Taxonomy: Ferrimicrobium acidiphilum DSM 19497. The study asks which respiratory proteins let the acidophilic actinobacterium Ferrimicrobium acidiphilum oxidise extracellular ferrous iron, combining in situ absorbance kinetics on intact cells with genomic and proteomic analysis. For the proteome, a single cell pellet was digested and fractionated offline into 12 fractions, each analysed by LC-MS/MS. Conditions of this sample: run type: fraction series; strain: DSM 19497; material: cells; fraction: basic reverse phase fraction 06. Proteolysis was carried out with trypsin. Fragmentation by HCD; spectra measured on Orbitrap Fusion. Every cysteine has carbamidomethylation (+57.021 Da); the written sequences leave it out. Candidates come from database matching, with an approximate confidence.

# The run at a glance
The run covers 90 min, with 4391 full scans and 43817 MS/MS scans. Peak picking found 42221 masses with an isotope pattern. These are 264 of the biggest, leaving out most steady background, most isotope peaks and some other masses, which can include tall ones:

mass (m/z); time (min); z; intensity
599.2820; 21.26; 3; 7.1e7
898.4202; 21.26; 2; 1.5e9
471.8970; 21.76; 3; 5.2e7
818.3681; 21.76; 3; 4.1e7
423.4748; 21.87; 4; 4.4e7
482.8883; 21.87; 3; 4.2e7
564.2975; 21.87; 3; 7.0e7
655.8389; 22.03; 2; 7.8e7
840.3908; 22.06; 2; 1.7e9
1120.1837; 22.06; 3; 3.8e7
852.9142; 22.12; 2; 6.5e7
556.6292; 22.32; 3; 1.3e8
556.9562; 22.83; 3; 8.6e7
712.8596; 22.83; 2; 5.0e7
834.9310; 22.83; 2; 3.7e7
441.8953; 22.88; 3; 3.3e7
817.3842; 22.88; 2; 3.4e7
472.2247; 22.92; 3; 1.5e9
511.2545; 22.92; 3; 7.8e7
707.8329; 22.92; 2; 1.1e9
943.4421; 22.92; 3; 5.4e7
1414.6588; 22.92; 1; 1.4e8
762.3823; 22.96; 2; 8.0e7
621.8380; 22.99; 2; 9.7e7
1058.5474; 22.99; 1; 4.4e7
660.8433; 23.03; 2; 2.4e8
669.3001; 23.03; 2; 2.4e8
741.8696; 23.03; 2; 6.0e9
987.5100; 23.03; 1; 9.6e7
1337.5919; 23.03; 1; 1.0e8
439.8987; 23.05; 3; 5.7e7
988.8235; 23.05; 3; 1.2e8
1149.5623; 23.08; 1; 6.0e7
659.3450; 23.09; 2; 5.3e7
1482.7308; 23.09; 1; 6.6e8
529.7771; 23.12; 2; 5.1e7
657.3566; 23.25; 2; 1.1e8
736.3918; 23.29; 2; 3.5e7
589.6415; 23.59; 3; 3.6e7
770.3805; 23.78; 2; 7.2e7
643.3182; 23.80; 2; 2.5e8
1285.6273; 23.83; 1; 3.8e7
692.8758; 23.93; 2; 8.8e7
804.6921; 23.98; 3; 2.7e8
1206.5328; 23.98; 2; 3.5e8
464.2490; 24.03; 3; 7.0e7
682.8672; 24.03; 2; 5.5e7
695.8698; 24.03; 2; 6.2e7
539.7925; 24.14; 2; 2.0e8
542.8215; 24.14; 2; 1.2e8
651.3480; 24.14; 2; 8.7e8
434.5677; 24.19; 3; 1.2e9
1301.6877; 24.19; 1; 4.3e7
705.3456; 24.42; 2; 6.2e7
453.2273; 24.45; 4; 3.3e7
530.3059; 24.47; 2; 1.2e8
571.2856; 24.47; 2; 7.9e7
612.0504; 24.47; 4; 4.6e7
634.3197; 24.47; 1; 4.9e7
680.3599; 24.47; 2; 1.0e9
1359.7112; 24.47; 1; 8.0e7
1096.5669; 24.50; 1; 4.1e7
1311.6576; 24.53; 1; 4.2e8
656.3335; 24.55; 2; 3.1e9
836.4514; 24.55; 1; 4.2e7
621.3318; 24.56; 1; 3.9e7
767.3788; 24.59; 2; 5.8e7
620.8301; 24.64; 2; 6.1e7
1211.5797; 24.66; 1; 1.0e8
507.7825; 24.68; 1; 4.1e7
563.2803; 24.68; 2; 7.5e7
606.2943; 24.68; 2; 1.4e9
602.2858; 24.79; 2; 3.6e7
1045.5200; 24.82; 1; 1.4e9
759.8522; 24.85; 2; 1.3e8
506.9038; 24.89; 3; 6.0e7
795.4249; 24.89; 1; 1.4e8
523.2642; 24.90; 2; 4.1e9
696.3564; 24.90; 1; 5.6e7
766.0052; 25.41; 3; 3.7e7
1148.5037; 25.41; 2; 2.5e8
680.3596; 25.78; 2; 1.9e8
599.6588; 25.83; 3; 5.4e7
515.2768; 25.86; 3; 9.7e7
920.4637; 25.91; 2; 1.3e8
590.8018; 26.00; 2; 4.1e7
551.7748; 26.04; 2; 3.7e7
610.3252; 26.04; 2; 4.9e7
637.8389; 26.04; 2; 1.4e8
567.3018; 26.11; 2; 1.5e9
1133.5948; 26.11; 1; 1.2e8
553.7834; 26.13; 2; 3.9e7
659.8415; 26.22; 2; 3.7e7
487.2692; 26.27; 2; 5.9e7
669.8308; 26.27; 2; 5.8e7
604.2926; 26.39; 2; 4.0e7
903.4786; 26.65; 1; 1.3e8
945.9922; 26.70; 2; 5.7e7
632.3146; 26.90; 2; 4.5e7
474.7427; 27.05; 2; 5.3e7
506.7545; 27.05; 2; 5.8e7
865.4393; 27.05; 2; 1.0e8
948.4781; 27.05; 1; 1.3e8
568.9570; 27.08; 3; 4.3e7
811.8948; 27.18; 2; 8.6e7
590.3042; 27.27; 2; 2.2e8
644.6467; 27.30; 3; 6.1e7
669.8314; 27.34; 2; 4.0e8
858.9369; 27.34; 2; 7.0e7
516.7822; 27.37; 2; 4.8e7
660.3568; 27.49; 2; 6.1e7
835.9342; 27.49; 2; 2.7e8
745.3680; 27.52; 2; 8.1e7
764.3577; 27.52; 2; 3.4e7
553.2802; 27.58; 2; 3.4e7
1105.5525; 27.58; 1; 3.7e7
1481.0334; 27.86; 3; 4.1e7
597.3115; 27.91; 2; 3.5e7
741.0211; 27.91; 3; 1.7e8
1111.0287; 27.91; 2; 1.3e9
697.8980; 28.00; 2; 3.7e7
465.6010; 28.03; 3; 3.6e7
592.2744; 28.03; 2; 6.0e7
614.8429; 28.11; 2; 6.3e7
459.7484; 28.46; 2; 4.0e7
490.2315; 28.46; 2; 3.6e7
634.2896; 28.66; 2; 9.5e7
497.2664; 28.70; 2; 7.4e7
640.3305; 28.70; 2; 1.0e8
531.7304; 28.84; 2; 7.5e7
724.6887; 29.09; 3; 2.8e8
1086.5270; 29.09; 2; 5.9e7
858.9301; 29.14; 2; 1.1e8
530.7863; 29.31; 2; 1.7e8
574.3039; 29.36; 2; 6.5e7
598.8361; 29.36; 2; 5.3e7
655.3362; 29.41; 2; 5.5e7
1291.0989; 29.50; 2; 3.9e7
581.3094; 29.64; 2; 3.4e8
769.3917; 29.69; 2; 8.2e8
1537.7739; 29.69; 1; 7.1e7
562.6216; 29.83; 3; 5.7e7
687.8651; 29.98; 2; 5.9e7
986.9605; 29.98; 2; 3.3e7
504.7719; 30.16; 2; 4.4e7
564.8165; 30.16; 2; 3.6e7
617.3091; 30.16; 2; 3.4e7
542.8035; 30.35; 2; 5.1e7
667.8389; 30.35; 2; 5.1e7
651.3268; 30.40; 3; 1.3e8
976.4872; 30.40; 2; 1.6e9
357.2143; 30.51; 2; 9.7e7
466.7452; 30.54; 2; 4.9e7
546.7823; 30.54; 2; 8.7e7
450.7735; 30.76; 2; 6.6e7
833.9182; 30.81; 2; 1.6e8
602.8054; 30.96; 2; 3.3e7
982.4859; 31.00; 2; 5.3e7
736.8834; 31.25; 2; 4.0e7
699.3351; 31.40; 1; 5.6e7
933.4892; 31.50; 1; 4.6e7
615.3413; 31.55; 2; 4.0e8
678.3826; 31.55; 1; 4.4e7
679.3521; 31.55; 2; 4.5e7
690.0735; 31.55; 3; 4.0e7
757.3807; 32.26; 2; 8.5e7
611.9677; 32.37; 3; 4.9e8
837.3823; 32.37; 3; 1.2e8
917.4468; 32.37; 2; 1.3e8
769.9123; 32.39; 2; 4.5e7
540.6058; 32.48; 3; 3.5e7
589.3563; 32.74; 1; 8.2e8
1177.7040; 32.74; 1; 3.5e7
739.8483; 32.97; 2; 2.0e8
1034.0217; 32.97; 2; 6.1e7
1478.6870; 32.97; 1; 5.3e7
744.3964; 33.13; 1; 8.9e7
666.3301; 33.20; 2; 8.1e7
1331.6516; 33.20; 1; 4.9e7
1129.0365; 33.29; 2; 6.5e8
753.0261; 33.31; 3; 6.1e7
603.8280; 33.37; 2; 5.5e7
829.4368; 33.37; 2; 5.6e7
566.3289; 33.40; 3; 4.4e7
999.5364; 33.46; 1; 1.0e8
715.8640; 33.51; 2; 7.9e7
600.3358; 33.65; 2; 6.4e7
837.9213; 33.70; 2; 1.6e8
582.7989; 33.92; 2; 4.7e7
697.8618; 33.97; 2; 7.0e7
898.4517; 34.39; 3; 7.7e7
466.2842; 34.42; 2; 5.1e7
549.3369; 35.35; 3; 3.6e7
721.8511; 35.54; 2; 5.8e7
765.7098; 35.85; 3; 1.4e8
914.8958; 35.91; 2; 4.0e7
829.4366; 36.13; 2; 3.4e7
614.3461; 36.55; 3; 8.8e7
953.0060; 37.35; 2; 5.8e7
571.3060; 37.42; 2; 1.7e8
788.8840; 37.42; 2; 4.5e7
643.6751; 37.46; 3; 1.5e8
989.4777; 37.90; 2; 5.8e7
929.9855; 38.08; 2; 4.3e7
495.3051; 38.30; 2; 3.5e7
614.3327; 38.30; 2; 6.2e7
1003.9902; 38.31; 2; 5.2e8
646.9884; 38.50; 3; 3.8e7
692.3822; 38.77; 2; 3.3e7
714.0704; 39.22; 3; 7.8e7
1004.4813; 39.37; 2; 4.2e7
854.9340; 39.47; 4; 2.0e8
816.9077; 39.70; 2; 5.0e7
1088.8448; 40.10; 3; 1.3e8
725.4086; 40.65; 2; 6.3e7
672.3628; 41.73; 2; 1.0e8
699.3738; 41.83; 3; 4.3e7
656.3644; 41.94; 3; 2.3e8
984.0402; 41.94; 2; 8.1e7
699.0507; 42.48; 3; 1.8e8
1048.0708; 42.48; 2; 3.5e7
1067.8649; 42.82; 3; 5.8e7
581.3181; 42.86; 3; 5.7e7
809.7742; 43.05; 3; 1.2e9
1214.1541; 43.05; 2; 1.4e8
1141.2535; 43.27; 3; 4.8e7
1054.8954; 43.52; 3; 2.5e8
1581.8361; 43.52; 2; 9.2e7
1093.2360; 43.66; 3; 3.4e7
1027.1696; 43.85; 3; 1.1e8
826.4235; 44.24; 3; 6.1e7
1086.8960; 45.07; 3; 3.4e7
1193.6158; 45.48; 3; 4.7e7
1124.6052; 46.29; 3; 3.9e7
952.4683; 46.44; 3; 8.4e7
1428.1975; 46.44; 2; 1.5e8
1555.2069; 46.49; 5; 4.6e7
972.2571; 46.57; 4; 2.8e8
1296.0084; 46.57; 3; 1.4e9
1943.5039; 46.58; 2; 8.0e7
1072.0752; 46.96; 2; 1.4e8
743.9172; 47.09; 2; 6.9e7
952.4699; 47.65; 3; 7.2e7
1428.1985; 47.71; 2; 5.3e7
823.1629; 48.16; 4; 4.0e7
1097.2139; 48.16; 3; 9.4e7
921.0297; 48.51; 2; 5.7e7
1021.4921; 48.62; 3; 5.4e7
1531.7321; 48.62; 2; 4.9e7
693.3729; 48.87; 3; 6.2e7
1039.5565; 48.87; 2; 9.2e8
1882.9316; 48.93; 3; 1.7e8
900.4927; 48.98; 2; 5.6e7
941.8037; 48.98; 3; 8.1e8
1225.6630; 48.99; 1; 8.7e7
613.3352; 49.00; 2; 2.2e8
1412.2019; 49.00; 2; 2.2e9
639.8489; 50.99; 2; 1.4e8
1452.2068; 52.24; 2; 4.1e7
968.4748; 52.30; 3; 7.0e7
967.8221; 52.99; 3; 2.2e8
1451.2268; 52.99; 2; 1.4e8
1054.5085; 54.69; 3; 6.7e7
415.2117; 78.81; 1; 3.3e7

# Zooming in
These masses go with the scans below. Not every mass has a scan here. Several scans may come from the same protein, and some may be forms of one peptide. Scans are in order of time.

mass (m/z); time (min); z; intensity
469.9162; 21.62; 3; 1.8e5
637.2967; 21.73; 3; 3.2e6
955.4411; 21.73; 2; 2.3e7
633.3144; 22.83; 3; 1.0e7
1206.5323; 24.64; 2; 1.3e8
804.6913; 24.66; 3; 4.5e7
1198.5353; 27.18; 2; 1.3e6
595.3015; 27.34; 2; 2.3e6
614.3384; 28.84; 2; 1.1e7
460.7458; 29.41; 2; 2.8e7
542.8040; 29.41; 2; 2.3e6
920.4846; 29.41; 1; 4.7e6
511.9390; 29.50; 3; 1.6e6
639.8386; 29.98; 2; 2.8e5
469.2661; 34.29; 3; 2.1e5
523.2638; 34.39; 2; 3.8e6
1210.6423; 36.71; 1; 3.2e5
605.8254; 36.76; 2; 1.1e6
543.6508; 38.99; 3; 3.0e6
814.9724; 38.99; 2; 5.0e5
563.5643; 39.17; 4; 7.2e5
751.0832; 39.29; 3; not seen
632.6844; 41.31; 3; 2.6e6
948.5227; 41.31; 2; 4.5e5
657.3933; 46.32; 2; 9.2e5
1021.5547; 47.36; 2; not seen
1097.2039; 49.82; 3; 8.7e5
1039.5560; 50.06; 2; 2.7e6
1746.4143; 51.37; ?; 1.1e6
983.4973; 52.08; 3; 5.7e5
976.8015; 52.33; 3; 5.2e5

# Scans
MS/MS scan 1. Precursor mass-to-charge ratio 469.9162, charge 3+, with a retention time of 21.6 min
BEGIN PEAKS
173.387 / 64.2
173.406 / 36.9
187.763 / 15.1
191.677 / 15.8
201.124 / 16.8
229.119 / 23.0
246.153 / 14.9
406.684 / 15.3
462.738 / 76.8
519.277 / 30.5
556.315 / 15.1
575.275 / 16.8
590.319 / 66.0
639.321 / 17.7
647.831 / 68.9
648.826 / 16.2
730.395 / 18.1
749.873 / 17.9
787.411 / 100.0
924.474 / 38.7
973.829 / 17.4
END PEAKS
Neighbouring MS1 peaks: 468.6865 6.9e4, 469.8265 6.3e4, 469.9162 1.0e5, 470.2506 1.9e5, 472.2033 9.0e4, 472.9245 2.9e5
Fragment assignments: [(246.153, "y2"), (730.395, "y7"), (787.411, "y8"), (924.474, "y9"), (462.738, "y9^2+"), (519.277, "y10^2+"), (590.319, "y12^2+"), (647.831, "y13^2+"), (229.119, "b2"), (639.321, "y13-NH3^2+"), (201.124, "a2")]
Rank 1: LDAALHGGAQVEAR (confidence 0.99)

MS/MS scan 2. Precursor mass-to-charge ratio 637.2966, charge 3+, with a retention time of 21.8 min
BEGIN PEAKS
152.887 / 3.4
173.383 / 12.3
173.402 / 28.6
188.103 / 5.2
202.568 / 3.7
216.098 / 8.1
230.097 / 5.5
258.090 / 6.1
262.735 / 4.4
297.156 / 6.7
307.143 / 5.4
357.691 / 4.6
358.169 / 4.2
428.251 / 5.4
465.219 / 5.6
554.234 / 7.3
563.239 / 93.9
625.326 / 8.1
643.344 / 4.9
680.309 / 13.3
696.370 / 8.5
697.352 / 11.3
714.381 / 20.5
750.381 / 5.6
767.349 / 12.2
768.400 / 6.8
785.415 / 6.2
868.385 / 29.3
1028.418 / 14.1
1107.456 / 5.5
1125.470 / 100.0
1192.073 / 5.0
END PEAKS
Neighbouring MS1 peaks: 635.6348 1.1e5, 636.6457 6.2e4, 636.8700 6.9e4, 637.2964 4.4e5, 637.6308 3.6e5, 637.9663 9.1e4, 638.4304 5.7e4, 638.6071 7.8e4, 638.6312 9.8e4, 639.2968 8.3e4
Fragment assignments: [(307.143, "y2"), (465.219, "y4"), (680.309, "y6"), (868.385, "y8"), (1028.418, "y9"), (1125.470, "y10"), (563.239, "y10^2+"), (216.098, "b2"), (428.251, "b4"), (643.344, "b6"), (714.381, "b7"), (785.415, "b8"), (1107.456, "y10-H2O"), (554.234, "y10-H2O^2+"), (297.156, "b3-H2O"), (625.326, "b6-H2O"), (696.370, "b7-H2O"), (697.352, "b7-NH3"), (188.103, "a2"), (230.097, "int. PC-CO"), (258.090, "int. PC")]
Rank 1: NTVITNAAPCTSSQASCK (confidence 0.99)

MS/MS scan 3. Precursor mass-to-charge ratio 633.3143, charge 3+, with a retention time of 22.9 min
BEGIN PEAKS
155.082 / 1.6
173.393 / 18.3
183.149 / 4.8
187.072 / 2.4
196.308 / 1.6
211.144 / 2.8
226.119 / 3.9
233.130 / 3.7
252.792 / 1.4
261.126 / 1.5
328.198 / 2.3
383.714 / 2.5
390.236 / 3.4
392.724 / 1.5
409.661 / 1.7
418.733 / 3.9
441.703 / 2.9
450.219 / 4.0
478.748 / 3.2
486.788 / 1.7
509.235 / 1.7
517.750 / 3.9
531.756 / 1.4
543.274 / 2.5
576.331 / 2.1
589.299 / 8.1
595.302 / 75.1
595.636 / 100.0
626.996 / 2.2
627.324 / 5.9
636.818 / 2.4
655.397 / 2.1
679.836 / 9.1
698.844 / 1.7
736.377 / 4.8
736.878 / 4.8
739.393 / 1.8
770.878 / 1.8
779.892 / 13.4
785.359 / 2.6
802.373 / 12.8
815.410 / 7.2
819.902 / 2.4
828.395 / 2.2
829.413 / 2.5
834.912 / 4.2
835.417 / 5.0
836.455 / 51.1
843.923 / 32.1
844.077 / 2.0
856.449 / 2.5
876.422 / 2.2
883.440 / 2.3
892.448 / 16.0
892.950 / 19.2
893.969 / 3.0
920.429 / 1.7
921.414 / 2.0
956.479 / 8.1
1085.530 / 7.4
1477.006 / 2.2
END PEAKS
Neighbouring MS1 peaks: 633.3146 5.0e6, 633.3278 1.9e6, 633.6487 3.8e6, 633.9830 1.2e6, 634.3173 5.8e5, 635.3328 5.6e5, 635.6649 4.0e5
Fragment assignments: [(390.236, "y4"), (576.331, "y6"), (739.393, "y7"), (836.455, "y8"), (418.733, "y8^2+"), (856.449, "y16^2+"), (187.072, "b2"), (802.373, "b8"), (450.219, "b9^2+"), (531.756, "b10^2+"), (876.422, "b17^2+"), (785.359, "b8-NH3"), (441.703, "b9-NH3^2+"), (627.324, "parent-H2O^3+")]
Rank 1: ADANSKTNPYPYSVTAAK (confidence 0.90)

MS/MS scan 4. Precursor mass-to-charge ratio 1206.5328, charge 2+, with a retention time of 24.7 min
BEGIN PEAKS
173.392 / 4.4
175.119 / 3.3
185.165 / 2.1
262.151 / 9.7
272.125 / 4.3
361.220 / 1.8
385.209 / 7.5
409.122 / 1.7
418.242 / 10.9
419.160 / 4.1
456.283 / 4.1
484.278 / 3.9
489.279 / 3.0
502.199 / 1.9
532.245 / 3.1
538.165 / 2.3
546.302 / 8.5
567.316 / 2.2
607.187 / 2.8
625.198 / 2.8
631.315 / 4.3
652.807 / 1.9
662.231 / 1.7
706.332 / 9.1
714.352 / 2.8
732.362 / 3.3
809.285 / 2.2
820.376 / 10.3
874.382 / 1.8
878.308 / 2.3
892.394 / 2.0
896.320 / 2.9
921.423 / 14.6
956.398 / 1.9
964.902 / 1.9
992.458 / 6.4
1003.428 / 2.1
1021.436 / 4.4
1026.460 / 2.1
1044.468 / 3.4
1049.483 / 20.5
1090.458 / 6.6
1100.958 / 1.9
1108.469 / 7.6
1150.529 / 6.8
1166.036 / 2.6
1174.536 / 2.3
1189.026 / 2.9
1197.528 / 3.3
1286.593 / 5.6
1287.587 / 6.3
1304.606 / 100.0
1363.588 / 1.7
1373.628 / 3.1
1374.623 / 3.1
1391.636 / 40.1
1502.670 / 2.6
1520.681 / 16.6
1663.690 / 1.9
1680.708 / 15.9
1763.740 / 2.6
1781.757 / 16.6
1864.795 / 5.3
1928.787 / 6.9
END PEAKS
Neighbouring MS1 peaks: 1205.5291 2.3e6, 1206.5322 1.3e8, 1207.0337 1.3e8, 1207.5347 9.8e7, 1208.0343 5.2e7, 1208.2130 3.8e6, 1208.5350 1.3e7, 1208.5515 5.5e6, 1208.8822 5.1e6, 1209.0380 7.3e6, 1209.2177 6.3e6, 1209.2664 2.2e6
Fragment assignments: [(175.119, "y1"), (262.151, "y2"), (361.220, "y3"), (418.242, "y4"), (489.279, "y5"), (546.302, "y6"), (706.332, "y7"), (820.376, "y8"), (921.423, "y9"), (992.458, "y10"), (1049.483, "y11"), (1150.529, "y12"), (1304.606, "y14"), (652.807, "y14^2+"), (1391.636, "y15"), (1520.681, "y16"), (1680.708, "y17"), (1781.757, "y18"), (1928.787, "y19"), (964.902, "y19^2+"), (385.209, "b4"), (484.278, "b5"), (631.315, "b6"), (732.362, "b7"), (892.394, "b8"), (1021.436, "b9"), (1108.469, "b10"), (1363.588, "b13"), (1286.593, "y14-H2O"), (1287.587, "y14-NH3"), (1373.628, "y15-H2O"), (1374.623, "y15-NH3"), (1502.670, "y16-H2O"), (1663.690, "y17-NH3"), (1763.740, "y18-H2O"), (1864.795, "y19-CH4SO"), (567.316, "b6-CH4SO"), (714.352, "b7-H2O"), (874.382, "b8-H2O"), (1003.428, "b9-H2O"), (1044.468, "b10-CH4SO"), (1090.458, "b10-H2O"), (185.165, "a2"), (456.283, "a5"), (1174.536, "parent-CH4SO^2+"), (1197.528, "parent-H2O^2+"), (272.125, "int. VN(+0.98)G"), (409.122, "int. M(+15.99)TC"), (419.160, "int. N(+0.98)GVM(+15.99)"), (538.165, "int. M(+15.99)TCE")]
Rank 1: LVN(+0.98)GVM(+15.99)TCESPGTGATNCGAGVSR (confidence 0.95)

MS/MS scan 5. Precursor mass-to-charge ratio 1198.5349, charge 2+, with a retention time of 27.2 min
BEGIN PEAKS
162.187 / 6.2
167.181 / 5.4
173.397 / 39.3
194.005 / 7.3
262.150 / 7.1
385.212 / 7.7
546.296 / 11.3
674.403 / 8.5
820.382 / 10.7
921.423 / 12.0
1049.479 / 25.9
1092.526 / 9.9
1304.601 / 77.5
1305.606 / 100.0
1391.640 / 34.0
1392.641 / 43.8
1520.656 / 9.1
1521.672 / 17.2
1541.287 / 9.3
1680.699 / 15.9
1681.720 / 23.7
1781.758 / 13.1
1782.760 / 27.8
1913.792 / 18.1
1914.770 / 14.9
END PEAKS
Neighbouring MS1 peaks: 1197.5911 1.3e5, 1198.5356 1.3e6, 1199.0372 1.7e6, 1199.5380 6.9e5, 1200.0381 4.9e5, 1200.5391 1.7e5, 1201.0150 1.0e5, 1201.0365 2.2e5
Fragment assignments: [(262.150, "y2"), (546.296, "y6"), (1305.606, "y14"), (1392.641, "y15"), (1521.672, "y16"), (1681.720, "y17"), (1782.760, "y18"), (1913.792, "y19")]
Rank 1: LVNGVMTCESPGTGATN(+0.98)CGAGVSR (confidence 0.15) / LVN(+0.98)GVMTCESPGTGATNCGAGVSR (confidence 0.15) / anything else (confidence 0.70)
Too few site-determining ions to place the modification firmly.

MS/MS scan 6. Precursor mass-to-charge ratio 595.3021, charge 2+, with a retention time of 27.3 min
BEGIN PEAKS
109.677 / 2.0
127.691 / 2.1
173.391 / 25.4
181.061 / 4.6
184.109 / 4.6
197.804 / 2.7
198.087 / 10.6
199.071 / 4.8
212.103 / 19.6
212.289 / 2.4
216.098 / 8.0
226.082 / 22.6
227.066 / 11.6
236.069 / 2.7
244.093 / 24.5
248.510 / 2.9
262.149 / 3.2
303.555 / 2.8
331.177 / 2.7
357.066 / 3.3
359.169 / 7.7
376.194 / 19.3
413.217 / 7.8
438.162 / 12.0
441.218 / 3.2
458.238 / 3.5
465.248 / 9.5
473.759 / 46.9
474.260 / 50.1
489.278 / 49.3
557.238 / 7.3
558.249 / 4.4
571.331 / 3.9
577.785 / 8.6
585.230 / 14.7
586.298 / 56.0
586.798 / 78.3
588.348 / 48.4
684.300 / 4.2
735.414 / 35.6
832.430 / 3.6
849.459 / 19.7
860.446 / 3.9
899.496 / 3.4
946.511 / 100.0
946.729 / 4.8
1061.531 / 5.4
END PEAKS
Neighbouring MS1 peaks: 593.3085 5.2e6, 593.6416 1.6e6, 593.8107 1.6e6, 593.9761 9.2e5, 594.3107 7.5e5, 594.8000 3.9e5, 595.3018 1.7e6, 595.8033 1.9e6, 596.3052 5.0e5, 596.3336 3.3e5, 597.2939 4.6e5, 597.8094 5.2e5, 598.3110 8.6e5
Fragment assignments: [(262.149, "y2"), (376.194, "y3"), (489.278, "y4"), (588.348, "y5"), (735.414, "y6"), (849.459, "y7"), (946.511, "y8"), (473.759, "y8^2+"), (1061.531, "y9"), (244.093, "b2"), (359.169, "y3-NH3"), (832.430, "y7-NH3"), (465.248, "y8-NH3^2+"), (226.082, "b2-H2O"), (227.066, "b2-NH3"), (438.162, "b4-NH3"), (585.230, "b5-NH3"), (684.300, "b6-NH3"), (216.098, "a2"), (586.298, "parent-H2O^2+"), (184.109, "int. PN-CO"), (212.103, "int. PN"), (458.238, "int. PNFV"), (474.260, "y8^2+ M+1"), (586.798, "parent-H2O^2+ M+1")]
Rank 1: QDPNFVLNSR (confidence 0.99)

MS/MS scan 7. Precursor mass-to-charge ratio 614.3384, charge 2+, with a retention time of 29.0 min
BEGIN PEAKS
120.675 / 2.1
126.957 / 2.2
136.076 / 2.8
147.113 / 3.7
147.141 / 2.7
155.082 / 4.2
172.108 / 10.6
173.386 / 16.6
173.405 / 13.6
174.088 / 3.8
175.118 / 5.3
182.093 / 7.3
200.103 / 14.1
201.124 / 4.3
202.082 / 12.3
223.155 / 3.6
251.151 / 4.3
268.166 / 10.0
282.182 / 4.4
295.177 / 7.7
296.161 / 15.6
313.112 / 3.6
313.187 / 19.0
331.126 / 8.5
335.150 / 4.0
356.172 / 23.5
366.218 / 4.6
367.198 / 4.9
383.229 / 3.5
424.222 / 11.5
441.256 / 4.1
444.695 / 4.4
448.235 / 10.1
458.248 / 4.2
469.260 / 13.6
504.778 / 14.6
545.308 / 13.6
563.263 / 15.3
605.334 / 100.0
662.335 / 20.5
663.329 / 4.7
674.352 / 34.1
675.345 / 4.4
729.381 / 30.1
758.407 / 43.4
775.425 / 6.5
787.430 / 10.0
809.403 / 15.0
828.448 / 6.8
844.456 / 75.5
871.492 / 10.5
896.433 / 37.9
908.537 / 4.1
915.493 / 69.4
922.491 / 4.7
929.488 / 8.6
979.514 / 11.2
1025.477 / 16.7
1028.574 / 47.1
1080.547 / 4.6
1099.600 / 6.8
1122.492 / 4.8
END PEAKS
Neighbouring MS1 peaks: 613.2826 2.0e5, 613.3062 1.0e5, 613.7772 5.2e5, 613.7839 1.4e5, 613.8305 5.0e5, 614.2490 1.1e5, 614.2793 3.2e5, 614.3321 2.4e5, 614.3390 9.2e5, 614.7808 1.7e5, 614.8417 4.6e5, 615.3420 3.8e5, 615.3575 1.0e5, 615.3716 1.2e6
Fragment assignments: [(175.118, "y1"), (545.308, "y4"), (674.352, "y5"), (787.430, "y6"), (844.456, "y7"), (915.493, "y8"), (458.248, "y8^2+"), (1028.574, "y9"), (1099.600, "y10"), (200.103, "b2"), (313.187, "b3"), (182.093, "b2-H2O"), (295.177, "b3-H2O"), (296.161, "b3-NH3"), (366.218, "b4-H2O"), (367.198, "b4-NH3"), (424.222, "b5-NH3"), (172.108, "a2"), (605.334, "parent-H2O^2+")]
Rank 1: QAIAGLEEQIR (confidence 0.99)

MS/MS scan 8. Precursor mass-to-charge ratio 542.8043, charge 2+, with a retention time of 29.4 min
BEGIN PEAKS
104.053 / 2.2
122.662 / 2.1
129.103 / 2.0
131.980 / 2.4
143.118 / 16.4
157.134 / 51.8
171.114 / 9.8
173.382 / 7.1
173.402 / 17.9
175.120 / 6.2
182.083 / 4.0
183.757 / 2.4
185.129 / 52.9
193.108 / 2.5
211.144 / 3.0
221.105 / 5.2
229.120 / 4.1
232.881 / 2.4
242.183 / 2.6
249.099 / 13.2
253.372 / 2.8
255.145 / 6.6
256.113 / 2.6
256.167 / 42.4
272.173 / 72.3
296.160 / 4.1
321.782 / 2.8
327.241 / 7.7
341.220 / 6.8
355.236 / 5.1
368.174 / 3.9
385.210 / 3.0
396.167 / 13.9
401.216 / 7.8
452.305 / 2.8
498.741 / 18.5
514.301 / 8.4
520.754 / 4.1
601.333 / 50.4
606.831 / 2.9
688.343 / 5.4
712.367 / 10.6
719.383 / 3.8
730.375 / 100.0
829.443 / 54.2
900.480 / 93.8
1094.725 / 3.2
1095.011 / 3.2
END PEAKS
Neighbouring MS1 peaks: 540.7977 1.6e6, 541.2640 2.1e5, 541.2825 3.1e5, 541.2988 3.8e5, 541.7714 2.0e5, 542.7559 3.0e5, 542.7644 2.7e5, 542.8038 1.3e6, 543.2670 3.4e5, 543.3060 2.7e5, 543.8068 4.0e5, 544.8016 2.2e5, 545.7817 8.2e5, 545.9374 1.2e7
Fragment assignments: [(175.120, "y1"), (272.173, "y2"), (401.216, "y3"), (514.301, "y4"), (601.333, "y5"), (730.375, "y6"), (829.443, "y7"), (900.480, "y8"), (185.129, "b2"), (256.167, "b3"), (355.236, "b4"), (255.145, "y2-NH3"), (712.367, "y6-H2O"), (157.134, "a2"), (327.241, "a4"), (143.118, "int. AV-CO"), (171.114, "int. AV"), (229.120, "int. VQ(+0.98)")]
Rank 1: ALAVQ(+0.98)SLEPR (confidence 0.99)

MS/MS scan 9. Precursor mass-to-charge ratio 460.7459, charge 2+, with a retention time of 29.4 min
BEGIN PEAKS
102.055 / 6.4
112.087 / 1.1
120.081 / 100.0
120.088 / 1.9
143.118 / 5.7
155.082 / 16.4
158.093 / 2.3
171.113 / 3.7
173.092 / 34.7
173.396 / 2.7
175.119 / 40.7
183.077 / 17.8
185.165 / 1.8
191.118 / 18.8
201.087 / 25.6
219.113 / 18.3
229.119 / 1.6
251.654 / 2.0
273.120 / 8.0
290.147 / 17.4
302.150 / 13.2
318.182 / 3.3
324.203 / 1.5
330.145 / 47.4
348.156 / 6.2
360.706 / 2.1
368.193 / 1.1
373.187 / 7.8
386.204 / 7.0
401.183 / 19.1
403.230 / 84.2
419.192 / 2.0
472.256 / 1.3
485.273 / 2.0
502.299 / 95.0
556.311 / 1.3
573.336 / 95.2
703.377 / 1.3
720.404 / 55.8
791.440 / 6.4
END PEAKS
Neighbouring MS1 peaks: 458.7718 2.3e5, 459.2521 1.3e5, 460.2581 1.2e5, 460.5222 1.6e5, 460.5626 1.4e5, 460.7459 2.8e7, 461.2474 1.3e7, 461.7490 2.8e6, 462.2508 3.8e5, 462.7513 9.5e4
Fragment assignments: [(175.119, "y1"), (290.147, "y2"), (403.230, "y3"), (502.299, "y4"), (251.654, "y4^2+"), (573.336, "y5"), (720.404, "y6"), (360.706, "y6^2+"), (791.440, "y7"), (201.087, "b2"), (348.156, "b3"), (419.192, "b4"), (158.093, "y1-NH3"), (273.120, "y2-NH3"), (386.204, "y3-NH3"), (485.273, "y4-NH3"), (556.311, "y5-NH3"), (703.377, "y6-NH3"), (183.077, "b2-H2O"), (330.145, "b3-H2O"), (401.183, "b4-H2O"), (102.055, "a1"), (173.092, "a2"), (143.118, "int. AV-CO"), (171.113, "int. AV"), (191.118, "int. AF-CO"), (219.113, "int. AF"), (229.119, "int. LD"), (318.182, "int. FAV"), (112.087, "Imm-R-NH3"), (120.081, "Imm-F")]
Rank 1: EAFAVLDR (confidence 0.99)

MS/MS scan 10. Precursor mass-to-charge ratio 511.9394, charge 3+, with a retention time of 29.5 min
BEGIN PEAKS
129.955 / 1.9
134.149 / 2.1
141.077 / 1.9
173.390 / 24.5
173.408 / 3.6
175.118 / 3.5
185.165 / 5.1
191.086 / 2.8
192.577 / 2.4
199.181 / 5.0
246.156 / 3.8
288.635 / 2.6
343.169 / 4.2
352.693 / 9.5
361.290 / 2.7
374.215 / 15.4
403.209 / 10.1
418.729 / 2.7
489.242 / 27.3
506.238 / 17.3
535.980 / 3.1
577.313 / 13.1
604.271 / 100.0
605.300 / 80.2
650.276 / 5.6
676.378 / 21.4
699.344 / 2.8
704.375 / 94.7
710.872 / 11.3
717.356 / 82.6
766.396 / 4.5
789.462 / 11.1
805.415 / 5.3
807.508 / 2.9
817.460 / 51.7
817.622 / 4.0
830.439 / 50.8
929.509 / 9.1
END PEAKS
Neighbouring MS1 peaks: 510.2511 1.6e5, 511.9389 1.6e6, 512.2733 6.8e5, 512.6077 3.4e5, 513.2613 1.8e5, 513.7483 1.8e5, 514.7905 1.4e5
Fragment assignments: [(175.118, "y1"), (246.156, "y2"), (374.215, "y3"), (489.242, "y4"), (604.271, "y5"), (717.356, "y6"), (830.439, "y7"), (929.509, "y8"), (343.169, "b3"), (506.238, "b4"), (605.300, "b5"), (704.375, "b6"), (352.693, "b6^2+"), (817.460, "b7"), (699.344, "y6-H2O"), (577.313, "a5"), (676.378, "a6"), (789.462, "a7")]
Rank 1: RGEYVVLLDDQAR (confidence 0.99)

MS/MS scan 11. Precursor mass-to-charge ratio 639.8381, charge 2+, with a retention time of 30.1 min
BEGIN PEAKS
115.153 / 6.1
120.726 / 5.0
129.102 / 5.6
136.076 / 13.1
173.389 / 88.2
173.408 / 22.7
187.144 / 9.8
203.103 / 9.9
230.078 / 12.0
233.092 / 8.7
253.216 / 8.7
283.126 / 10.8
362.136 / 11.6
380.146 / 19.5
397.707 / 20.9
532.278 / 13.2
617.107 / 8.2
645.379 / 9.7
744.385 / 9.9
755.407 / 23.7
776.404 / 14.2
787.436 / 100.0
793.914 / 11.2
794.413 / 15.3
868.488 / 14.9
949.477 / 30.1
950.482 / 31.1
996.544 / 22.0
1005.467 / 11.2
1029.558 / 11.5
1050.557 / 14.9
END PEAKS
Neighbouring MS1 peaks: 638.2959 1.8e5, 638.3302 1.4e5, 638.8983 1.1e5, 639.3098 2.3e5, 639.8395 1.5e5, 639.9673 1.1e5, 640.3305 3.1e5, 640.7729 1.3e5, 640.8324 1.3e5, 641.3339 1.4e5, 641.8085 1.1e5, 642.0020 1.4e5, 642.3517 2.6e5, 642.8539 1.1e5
Fragment assignments: nothing assigned
Rank 1: none found

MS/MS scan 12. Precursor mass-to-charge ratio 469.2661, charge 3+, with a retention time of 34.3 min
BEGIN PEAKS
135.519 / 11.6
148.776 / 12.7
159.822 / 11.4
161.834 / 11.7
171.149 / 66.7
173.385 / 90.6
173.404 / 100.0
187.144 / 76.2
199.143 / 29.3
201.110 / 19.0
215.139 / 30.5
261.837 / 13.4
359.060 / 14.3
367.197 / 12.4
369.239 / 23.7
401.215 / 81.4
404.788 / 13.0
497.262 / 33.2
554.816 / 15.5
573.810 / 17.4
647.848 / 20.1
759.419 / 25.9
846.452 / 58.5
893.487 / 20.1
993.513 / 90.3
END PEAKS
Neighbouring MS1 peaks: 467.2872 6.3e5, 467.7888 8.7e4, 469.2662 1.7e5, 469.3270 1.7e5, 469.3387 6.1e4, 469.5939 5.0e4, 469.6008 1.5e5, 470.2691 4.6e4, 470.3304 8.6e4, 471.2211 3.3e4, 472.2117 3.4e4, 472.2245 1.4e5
Fragment assignments: [(759.419, "y6"), (846.452, "y7"), (993.513, "y8"), (497.262, "y8^2+"), (199.143, "b2"), (573.810, "b10^2+"), (171.149, "a2")]
Rank 1: VVTLFSSQFHIK (confidence 0.90)

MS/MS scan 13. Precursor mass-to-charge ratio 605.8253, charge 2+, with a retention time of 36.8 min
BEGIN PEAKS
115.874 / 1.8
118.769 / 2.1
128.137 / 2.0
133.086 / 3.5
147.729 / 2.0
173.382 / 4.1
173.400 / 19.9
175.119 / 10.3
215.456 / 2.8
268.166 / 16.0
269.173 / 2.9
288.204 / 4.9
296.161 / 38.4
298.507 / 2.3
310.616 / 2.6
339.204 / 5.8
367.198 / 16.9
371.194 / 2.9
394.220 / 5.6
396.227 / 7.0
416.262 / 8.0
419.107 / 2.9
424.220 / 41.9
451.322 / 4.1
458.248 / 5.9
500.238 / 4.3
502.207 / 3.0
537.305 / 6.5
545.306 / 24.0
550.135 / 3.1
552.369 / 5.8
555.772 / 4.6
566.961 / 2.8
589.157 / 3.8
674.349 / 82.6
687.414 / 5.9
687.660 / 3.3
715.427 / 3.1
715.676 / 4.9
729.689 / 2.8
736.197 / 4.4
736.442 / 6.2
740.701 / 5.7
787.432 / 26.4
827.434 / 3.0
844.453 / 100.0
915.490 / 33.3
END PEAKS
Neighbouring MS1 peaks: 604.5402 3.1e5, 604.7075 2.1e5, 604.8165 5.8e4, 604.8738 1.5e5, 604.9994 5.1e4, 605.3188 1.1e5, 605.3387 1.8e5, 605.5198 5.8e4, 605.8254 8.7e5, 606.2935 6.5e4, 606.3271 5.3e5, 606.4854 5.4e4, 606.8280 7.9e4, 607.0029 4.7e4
Compared with scan 7, this peptide measures about 17.03 Da lighter. Recurring here: scan 7's y1, y4, y5, y6, y7, y8 and y8^2+. Shifted by that mass: that scan's b3 to 296.161.
Fragment assignments: [(175.119, "y1"), (288.204, "y2"), (416.262, "y3"), (545.306, "y4"), (674.349, "y5"), (787.432, "y6"), (394.220, "y6^2+"), (844.453, "y7"), (915.490, "y8"), (458.248, "y8^2+"), (296.161, "b3"), (367.198, "b4"), (424.220, "b5"), (537.305, "b6"), (827.434, "y7-NH3"), (268.166, "a3"), (339.204, "a4"), (396.227, "a5"), (371.194, "int. EQI"), (500.238, "int. LEEQ")]
Rank 1: (-17.03)-QAIAGLEEQIR (confidence 0.99)

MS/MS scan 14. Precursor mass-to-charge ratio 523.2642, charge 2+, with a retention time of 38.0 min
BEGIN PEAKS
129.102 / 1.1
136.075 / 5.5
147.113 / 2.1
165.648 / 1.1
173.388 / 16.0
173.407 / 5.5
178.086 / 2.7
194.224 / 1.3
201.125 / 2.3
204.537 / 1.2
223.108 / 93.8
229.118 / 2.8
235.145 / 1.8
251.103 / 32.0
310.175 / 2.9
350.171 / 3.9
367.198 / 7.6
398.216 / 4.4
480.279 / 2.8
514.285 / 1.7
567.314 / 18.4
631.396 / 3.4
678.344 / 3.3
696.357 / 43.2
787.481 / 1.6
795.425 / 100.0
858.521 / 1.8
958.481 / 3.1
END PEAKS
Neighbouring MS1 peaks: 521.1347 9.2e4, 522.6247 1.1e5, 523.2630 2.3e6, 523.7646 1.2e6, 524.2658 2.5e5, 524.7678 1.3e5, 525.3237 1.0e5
Fragment assignments: [(147.113, "y1"), (310.175, "y2"), (367.198, "y3"), (480.279, "y4"), (567.314, "y5"), (696.357, "y6"), (795.425, "y7"), (398.216, "y7^2+"), (958.481, "y8"), (251.103, "b2"), (350.171, "b3"), (129.102, "y1-H2O"), (678.344, "y6-H2O"), (223.108, "a2"), (201.125, "int. SI"), (229.118, "int. VE"), (136.075, "Imm-Y")]
Rank 1: SYVESIGYK (confidence 0.99)

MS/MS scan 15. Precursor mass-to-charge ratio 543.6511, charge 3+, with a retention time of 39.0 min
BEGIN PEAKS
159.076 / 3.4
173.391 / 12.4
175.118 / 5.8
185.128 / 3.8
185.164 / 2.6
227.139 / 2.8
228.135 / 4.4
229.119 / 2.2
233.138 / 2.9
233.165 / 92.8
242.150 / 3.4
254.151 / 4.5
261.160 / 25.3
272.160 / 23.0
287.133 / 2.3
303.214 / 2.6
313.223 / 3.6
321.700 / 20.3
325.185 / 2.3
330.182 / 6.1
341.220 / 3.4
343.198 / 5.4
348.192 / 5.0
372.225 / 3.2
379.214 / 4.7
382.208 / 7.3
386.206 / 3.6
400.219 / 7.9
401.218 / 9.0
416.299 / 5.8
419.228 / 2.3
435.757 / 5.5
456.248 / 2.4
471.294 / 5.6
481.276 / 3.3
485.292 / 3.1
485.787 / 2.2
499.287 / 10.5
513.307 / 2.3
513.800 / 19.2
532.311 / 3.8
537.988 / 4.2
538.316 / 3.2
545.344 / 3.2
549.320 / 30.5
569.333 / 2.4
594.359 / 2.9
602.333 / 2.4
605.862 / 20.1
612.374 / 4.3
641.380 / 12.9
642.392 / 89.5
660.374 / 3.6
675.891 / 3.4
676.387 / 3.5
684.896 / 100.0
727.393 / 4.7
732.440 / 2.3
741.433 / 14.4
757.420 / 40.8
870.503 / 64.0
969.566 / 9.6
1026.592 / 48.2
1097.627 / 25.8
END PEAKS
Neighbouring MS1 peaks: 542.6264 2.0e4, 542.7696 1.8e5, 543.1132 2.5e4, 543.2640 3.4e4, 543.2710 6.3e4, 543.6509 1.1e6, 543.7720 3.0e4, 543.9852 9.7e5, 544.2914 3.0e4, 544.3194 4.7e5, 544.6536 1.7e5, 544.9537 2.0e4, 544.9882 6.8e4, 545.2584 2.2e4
Fragment assignments: [(175.118, "y1"), (303.214, "y2"), (416.299, "y3"), (545.344, "y4"), (642.392, "y5"), (321.700, "y5^2+"), (757.420, "y6"), (379.214, "y6^2+"), (870.503, "y7"), (435.757, "y7^2+"), (969.566, "y8"), (485.292, "y8^2+"), (1026.592, "y9"), (513.800, "y9^2+"), (1097.627, "y10"), (549.320, "y10^2+"), (605.862, "y11^2+"), (641.380, "y12^2+"), (684.896, "y13^2+"), (741.433, "y14^2+"), (261.160, "b2"), (348.192, "b3"), (419.228, "b4"), (532.311, "b5"), (660.374, "b7"), (675.891, "y13-H2O^2+"), (676.387, "y13-NH3^2+"), (732.440, "y14-H2O^2+"), (330.182, "b3-H2O"), (401.218, "b4-H2O"), (233.165, "a2"), (159.076, "int. SA"), (185.128, "int. AL"), (228.135, "int. AGV"), (229.119, "int. LD"), (242.150, "int. LAG"), (254.151, "int. LSA-H2O"), (272.160, "int. LSA"), (341.220, "int. LAGV"), (343.198, "int. SALA")]
Rank 1: FLSALAGVLDPEIKR (confidence 0.99)

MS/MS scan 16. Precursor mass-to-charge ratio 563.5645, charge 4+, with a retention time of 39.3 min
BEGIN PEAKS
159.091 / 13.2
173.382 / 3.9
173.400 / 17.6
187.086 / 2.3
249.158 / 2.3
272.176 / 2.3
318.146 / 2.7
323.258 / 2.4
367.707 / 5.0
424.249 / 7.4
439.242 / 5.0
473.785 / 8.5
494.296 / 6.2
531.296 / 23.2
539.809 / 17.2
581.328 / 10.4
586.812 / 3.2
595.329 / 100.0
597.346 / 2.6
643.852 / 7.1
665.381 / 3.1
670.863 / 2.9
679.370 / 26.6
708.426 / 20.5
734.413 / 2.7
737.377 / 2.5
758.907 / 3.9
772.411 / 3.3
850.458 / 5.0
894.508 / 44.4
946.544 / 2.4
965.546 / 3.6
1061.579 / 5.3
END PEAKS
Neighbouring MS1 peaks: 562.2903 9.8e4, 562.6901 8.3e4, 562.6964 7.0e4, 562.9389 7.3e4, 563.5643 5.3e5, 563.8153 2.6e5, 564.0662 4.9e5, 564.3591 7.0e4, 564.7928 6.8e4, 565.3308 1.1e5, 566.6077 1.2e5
Fragment assignments: [(494.296, "y4"), (708.426, "y6"), (894.508, "y7"), (965.546, "y8"), (597.346, "b5"), (734.413, "b6"), (367.707, "b6^2+"), (424.249, "b7^2+"), (473.785, "b8^2+"), (1061.579, "b9"), (531.296, "b9^2+"), (595.329, "b10^2+"), (643.852, "b11^2+"), (679.370, "b12^2+"), (772.411, "b13^2+"), (439.242, "y7-NH3^2+"), (586.812, "b10-NH3^2+"), (670.863, "b12-NH3^2+"), (159.091, "Imm-W")]
Rank 1: RQALQHLVDQPAWITSFLK (confidence 0.99)

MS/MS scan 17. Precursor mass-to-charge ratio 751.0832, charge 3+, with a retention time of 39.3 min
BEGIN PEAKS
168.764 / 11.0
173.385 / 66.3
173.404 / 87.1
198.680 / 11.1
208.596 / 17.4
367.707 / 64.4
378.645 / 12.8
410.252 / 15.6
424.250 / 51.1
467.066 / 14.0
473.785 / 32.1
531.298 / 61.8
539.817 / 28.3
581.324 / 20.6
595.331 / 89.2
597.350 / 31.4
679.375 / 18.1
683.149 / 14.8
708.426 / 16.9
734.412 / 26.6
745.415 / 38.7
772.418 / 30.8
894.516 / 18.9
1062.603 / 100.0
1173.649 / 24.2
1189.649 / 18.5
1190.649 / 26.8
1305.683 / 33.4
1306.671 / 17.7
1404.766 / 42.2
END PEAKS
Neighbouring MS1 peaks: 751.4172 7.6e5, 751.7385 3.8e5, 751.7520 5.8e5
Same neutral mass as scan 16, at another charge and at about the same time. The peaks in common include that scan's b7^2+, b8^2+, b9^2+, b10^2+, b12^2+, b13^2+, y6 and y7.
Fragment assignments: [(708.426, "y6"), (894.516, "y7"), (1062.603, "y9"), (1190.649, "y10"), (1305.683, "y11"), (1404.766, "y12"), (597.350, "b5"), (734.412, "b6"), (367.707, "b6^2+"), (424.250, "b7^2+"), (473.785, "b8^2+"), (531.298, "b9^2+"), (1189.649, "b10"), (595.331, "b10^2+"), (679.375, "b12^2+"), (772.418, "b13^2+"), (1173.649, "y10-NH3"), (745.415, "parent-NH3^3+")]
Rank 1: RQALQHLVDQPAWITSFLK (confidence 0.90)

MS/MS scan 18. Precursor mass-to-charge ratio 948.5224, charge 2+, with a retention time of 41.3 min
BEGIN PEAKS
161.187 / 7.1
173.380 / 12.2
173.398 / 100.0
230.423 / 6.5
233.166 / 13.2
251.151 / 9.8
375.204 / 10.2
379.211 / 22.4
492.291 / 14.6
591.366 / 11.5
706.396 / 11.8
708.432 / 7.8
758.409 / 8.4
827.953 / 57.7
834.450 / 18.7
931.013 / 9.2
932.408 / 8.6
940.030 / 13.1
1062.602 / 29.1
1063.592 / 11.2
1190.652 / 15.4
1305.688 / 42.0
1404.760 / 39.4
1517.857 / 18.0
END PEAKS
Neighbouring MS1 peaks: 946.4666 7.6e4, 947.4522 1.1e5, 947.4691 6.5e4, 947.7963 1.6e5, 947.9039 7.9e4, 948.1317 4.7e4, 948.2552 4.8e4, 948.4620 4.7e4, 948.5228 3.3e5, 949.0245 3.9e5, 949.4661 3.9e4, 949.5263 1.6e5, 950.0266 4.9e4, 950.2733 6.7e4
Compared with scan 17, this peptide measures about 355.20 Da lighter. Recurring here: that scan's y6, y9, y10, y11 and y12. Moved by the same mass: that scan's b6 to 379.211 (b3 here), b10 to 834.450 (b7 here).
Fragment assignments: [(708.432, "y6"), (1062.602, "y9"), (1190.652, "y10"), (1305.688, "y11"), (1404.760, "y12"), (1517.857, "y13"), (827.953, "y14^2+"), (379.211, "b3"), (492.291, "b4"), (591.366, "b5"), (706.396, "b6"), (834.450, "b7"), (251.151, "int. HL")]
Rank 1: LQHLVDQPAWITSFLK (confidence 0.90)

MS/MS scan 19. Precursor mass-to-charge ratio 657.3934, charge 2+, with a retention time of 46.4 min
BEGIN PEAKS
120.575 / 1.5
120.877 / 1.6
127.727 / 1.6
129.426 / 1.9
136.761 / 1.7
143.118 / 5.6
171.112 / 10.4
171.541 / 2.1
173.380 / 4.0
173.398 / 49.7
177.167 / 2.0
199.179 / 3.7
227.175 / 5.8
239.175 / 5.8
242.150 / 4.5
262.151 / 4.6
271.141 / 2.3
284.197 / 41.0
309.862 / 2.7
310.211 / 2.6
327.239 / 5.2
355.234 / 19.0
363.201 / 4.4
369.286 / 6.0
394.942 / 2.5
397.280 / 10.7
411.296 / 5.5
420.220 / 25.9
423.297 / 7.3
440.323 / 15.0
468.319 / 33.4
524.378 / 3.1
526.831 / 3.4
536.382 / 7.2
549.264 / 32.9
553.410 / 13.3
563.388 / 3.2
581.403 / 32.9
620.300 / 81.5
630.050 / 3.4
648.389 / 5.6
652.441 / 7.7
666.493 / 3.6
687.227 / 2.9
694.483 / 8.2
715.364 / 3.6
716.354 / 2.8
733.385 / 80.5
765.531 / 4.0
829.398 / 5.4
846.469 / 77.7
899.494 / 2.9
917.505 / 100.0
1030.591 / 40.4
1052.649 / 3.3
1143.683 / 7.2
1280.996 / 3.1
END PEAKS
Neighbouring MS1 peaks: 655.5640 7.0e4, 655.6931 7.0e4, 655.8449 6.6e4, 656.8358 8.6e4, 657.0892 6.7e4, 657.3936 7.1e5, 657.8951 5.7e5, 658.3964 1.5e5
Fragment assignments: [(262.151, "y2"), (363.201, "y3"), (420.220, "y4"), (549.264, "y5"), (620.300, "y6"), (733.385, "y7"), (846.469, "y8"), (917.505, "y9"), (1030.591, "y10"), (1143.683, "y11"), (171.112, "b2"), (284.197, "b3"), (397.280, "b4"), (468.319, "b5"), (581.403, "b6"), (694.483, "b7"), (765.531, "b8"), (1052.649, "b11"), (716.354, "y7-NH3"), (899.494, "y9-H2O"), (563.388, "b6-H2O"), (143.118, "a2"), (369.286, "a4"), (440.323, "a5"), (553.410, "a6"), (666.493, "a7"), (648.389, "parent-H2O^2+"), (199.179, "int. LL-CO"), (227.175, "int. LL"), (411.296, "int. LLLA")]
Rank 1: GLLLALLAEGTSR (confidence 0.99)

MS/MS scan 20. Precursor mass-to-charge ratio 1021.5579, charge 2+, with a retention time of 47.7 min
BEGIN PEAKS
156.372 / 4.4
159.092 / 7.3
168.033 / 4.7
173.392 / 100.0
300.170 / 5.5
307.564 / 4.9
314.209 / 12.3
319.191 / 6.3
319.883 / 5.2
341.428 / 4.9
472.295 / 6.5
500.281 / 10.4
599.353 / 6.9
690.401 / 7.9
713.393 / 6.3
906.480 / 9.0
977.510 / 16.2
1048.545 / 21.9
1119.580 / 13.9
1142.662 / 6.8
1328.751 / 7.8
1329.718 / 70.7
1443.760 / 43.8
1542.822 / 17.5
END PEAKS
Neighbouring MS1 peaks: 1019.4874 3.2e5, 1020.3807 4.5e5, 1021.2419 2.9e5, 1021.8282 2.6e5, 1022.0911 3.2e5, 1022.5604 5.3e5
Fragment assignments: [(690.401, "y6"), (906.480, "y8"), (977.510, "y9"), (1048.545, "y10"), (1119.580, "y11"), (1329.718, "y13"), (1443.760, "y14"), (1542.822, "y15"), (314.209, "b3"), (500.281, "b4"), (599.353, "b5"), (713.393, "b6"), (472.295, "a4"), (300.170, "int. LW"), (159.092, "Imm-W")]
Rank 1: SILWVNPLAAATDYAPLAR (confidence 0.99)

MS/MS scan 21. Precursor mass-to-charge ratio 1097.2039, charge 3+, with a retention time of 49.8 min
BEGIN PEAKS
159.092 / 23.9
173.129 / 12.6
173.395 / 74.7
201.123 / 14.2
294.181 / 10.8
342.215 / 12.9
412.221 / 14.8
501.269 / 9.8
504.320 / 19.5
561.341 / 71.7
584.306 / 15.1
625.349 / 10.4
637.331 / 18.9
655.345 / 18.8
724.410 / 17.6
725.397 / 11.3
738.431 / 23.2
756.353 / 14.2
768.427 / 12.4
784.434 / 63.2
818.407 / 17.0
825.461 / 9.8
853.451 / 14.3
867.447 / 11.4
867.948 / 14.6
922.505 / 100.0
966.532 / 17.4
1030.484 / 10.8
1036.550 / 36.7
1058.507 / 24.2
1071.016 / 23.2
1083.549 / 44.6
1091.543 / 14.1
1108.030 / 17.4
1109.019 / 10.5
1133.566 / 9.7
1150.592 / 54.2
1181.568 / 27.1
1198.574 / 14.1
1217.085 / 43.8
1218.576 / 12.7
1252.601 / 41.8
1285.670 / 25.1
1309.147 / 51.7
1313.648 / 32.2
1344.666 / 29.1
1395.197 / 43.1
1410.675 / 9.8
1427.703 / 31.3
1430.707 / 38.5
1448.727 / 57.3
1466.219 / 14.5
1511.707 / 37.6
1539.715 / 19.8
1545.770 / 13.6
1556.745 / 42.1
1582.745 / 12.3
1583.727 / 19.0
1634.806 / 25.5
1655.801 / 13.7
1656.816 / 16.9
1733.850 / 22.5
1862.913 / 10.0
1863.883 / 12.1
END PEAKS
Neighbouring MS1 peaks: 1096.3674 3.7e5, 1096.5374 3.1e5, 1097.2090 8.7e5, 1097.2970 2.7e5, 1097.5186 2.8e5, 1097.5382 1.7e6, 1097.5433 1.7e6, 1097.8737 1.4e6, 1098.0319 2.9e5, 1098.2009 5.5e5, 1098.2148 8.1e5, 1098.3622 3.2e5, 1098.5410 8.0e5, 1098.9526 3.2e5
Fragment assignments: [(294.181, "y2"), (504.320, "y4"), (561.341, "y5"), (724.410, "y6"), (825.461, "y7"), (922.505, "y8"), (1036.550, "y9"), (1150.592, "y10"), (1313.648, "y11"), (1427.703, "y12"), (1556.745, "y13"), (1655.801, "y14"), (342.215, "b3"), (625.349, "b5"), (738.431, "b6"), (853.451, "b7"), (966.532, "b8"), (1285.670, "b11"), (1448.727, "b12"), (1634.806, "b13"), (1733.850, "b14"), (867.447, "b14^2+"), (1862.913, "b15"), (1133.566, "y10-NH3"), (1410.675, "y12-NH3"), (1539.715, "y13-NH3"), (1430.707, "b12-H2O"), (1091.543, "parent-NH3^3+"), (159.092, "Imm-W"), (867.948, "b14^2+ M+1"), (1656.816, "y14 M+1")]
Rank 1: KVNPWIDLGFDYWVENYNNPTYGPLFK (confidence 0.99)

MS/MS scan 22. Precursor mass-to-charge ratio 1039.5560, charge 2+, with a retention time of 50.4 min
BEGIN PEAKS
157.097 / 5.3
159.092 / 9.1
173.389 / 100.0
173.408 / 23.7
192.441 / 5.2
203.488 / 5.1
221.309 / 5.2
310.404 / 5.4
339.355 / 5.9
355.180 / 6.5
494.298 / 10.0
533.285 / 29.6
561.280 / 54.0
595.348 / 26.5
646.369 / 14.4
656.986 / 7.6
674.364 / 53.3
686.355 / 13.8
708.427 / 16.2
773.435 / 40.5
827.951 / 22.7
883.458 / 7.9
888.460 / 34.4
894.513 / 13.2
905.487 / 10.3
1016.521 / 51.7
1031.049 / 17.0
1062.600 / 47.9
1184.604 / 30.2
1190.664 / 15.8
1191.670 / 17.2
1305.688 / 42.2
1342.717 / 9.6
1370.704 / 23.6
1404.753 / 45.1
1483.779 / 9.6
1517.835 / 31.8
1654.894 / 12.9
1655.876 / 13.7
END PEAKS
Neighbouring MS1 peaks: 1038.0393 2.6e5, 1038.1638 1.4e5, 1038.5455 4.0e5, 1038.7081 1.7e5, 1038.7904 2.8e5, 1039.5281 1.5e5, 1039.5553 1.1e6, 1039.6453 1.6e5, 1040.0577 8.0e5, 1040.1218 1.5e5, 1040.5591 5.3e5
Compared with scan 17, the neutral mass is about 173.13 Da lighter. The peaks in common include scan 17's y6, y7, y9, y10, y11 and y12. Shifted by that mass: that scan's b6 to 561.280 (b5 here), b10 to 1016.521 (b9 here).
Fragment assignments: [(494.298, "y4"), (595.348, "y5"), (708.427, "y6"), (894.513, "y7"), (1062.600, "y9"), (1190.664, "y10"), (1305.688, "y11"), (1404.753, "y12"), (1517.835, "y13"), (1654.894, "y14"), (827.951, "y14^2+"), (561.280, "b5"), (674.364, "b6"), (773.435, "b7"), (888.460, "b8"), (1016.521, "b9"), (1184.604, "b11"), (1370.704, "b12"), (1483.779, "b13"), (883.458, "y15-NH3^2+"), (533.285, "a5"), (646.369, "a6"), (1031.049, "parent-NH3^2+"), (355.180, "int. PAW"), (159.092, "Imm-W"), (1191.670, "y10 M+1")]
Rank 1: (-17.03)-QALQHLVDQPAWITSFLK (confidence 0.99)

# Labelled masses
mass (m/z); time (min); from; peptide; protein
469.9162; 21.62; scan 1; LDAALHGGAQVEAR; Putative zinc ribbon domain protein (A0A0D8FU14)
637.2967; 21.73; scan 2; NTVITNAAPCTSSQASCK; oppA
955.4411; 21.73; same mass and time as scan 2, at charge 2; NTVITNAAPCTSSQASCK; oppA
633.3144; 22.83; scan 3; ADANSKTNPYPYSVTAAK; oppA
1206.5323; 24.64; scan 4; LVN(+0.98)GVM(+15.99)TCESPGTGATNCGAGVSR; oppA
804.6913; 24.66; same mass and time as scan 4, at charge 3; LVN(+0.98)GVM(+15.99)TCESPGTGATNCGAGVSR; oppA
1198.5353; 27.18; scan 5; LVNGVMTCESPGTGATN(+0.98)CGAGVSR (only a guess); oppA, if the peptide is right
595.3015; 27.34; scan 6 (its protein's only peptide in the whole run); QDPNFVLNSR; leuD (rests on one peptide)
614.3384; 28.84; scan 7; QAIAGLEEQIR; Putative zinc ribbon domain protein (A0A0D8FU14)
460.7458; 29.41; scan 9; EAFAVLDR; ER-bound oxygenase mpaB/mpaB'/Rubber oxygenase catalytic domain-containing protein (A0A0D8FU16)
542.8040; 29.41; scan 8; ALAVQ(+0.98)SLEPR; ER-bound oxygenase mpaB/mpaB'/Rubber oxygenase catalytic domain-containing protein (A0A0D8FU16)
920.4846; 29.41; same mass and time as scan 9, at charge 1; EAFAVLDR; ER-bound oxygenase mpaB/mpaB'/Rubber oxygenase catalytic domain-containing protein (A0A0D8FU16)
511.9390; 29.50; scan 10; RGEYVVLLDDQAR; Putative zinc ribbon domain protein (A0A0D8FU14)
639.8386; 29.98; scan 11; unassigned; -
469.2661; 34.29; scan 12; VVTLFSSQFHIK; guaA
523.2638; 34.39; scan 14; SYVESIGYK; oppA
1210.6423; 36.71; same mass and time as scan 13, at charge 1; (-17.03)-QAIAGLEEQIR; Putative zinc ribbon domain protein (A0A0D8FU14)
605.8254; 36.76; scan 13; (-17.03)-QAIAGLEEQIR; Putative zinc ribbon domain protein (A0A0D8FU14)
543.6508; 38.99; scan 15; FLSALAGVLDPEIKR; guaA
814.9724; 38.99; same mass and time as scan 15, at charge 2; FLSALAGVLDPEIKR; guaA
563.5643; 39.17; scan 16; RQALQHLVDQPAWITSFLK; oppA
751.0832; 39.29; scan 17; RQALQHLVDQPAWITSFLK; oppA
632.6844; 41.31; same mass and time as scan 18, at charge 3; LQHLVDQPAWITSFLK; oppA
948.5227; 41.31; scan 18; LQHLVDQPAWITSFLK; oppA
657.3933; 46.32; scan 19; GLLLALLAEGTSR; aroA1
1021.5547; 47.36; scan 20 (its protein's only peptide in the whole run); SILWVNPLAAATDYAPLAR; VWA domain containing CoxE-like protein (A0A0D8FYM2) (rests on one peptide)
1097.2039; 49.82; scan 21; KVNPWIDLGFDYWVENYNNPTYGPLFK; oppA
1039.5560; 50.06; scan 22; (-17.03)-QALQHLVDQPAWITSFLK; oppA
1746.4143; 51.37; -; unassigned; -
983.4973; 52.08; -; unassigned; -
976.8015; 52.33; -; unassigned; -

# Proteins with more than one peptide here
- Scans 1, 7, 10 and 13: 3 peptides of Putative zinc ribbon domain protein (FEAC_15470, A0A0D8FU14). These scans cover residues 17-30, 35-45 and 133-145 of its 236 residues.
- Scans 2, 3, 4, 14, 16, 17, 18, 21 and 22: 8 peptides of Periplasmic oligopeptide-binding protein (oppA, A0A0D8FXN5). These scans cover residues 333-367, 372-390, 409-426, 436-459 and 502-519 of its 626 residues. Scan 5 may belong here too.
- Scans 8 and 9: 2 peptides of ER-bound oxygenase mpaB/mpaB'/Rubber oxygenase catalytic domain-containing protein (FEAC_25090, A0A0D8FU16). These scans cover residues 27-36 and 179-186 of its 265 residues.
- Scans 12 and 15: 2 peptides of GMP synthase [glutamine-hydrolyzing] (guaA, A0A0D8FXT2). These scans cover residues 265-276 and 286-300 of its 515 residues.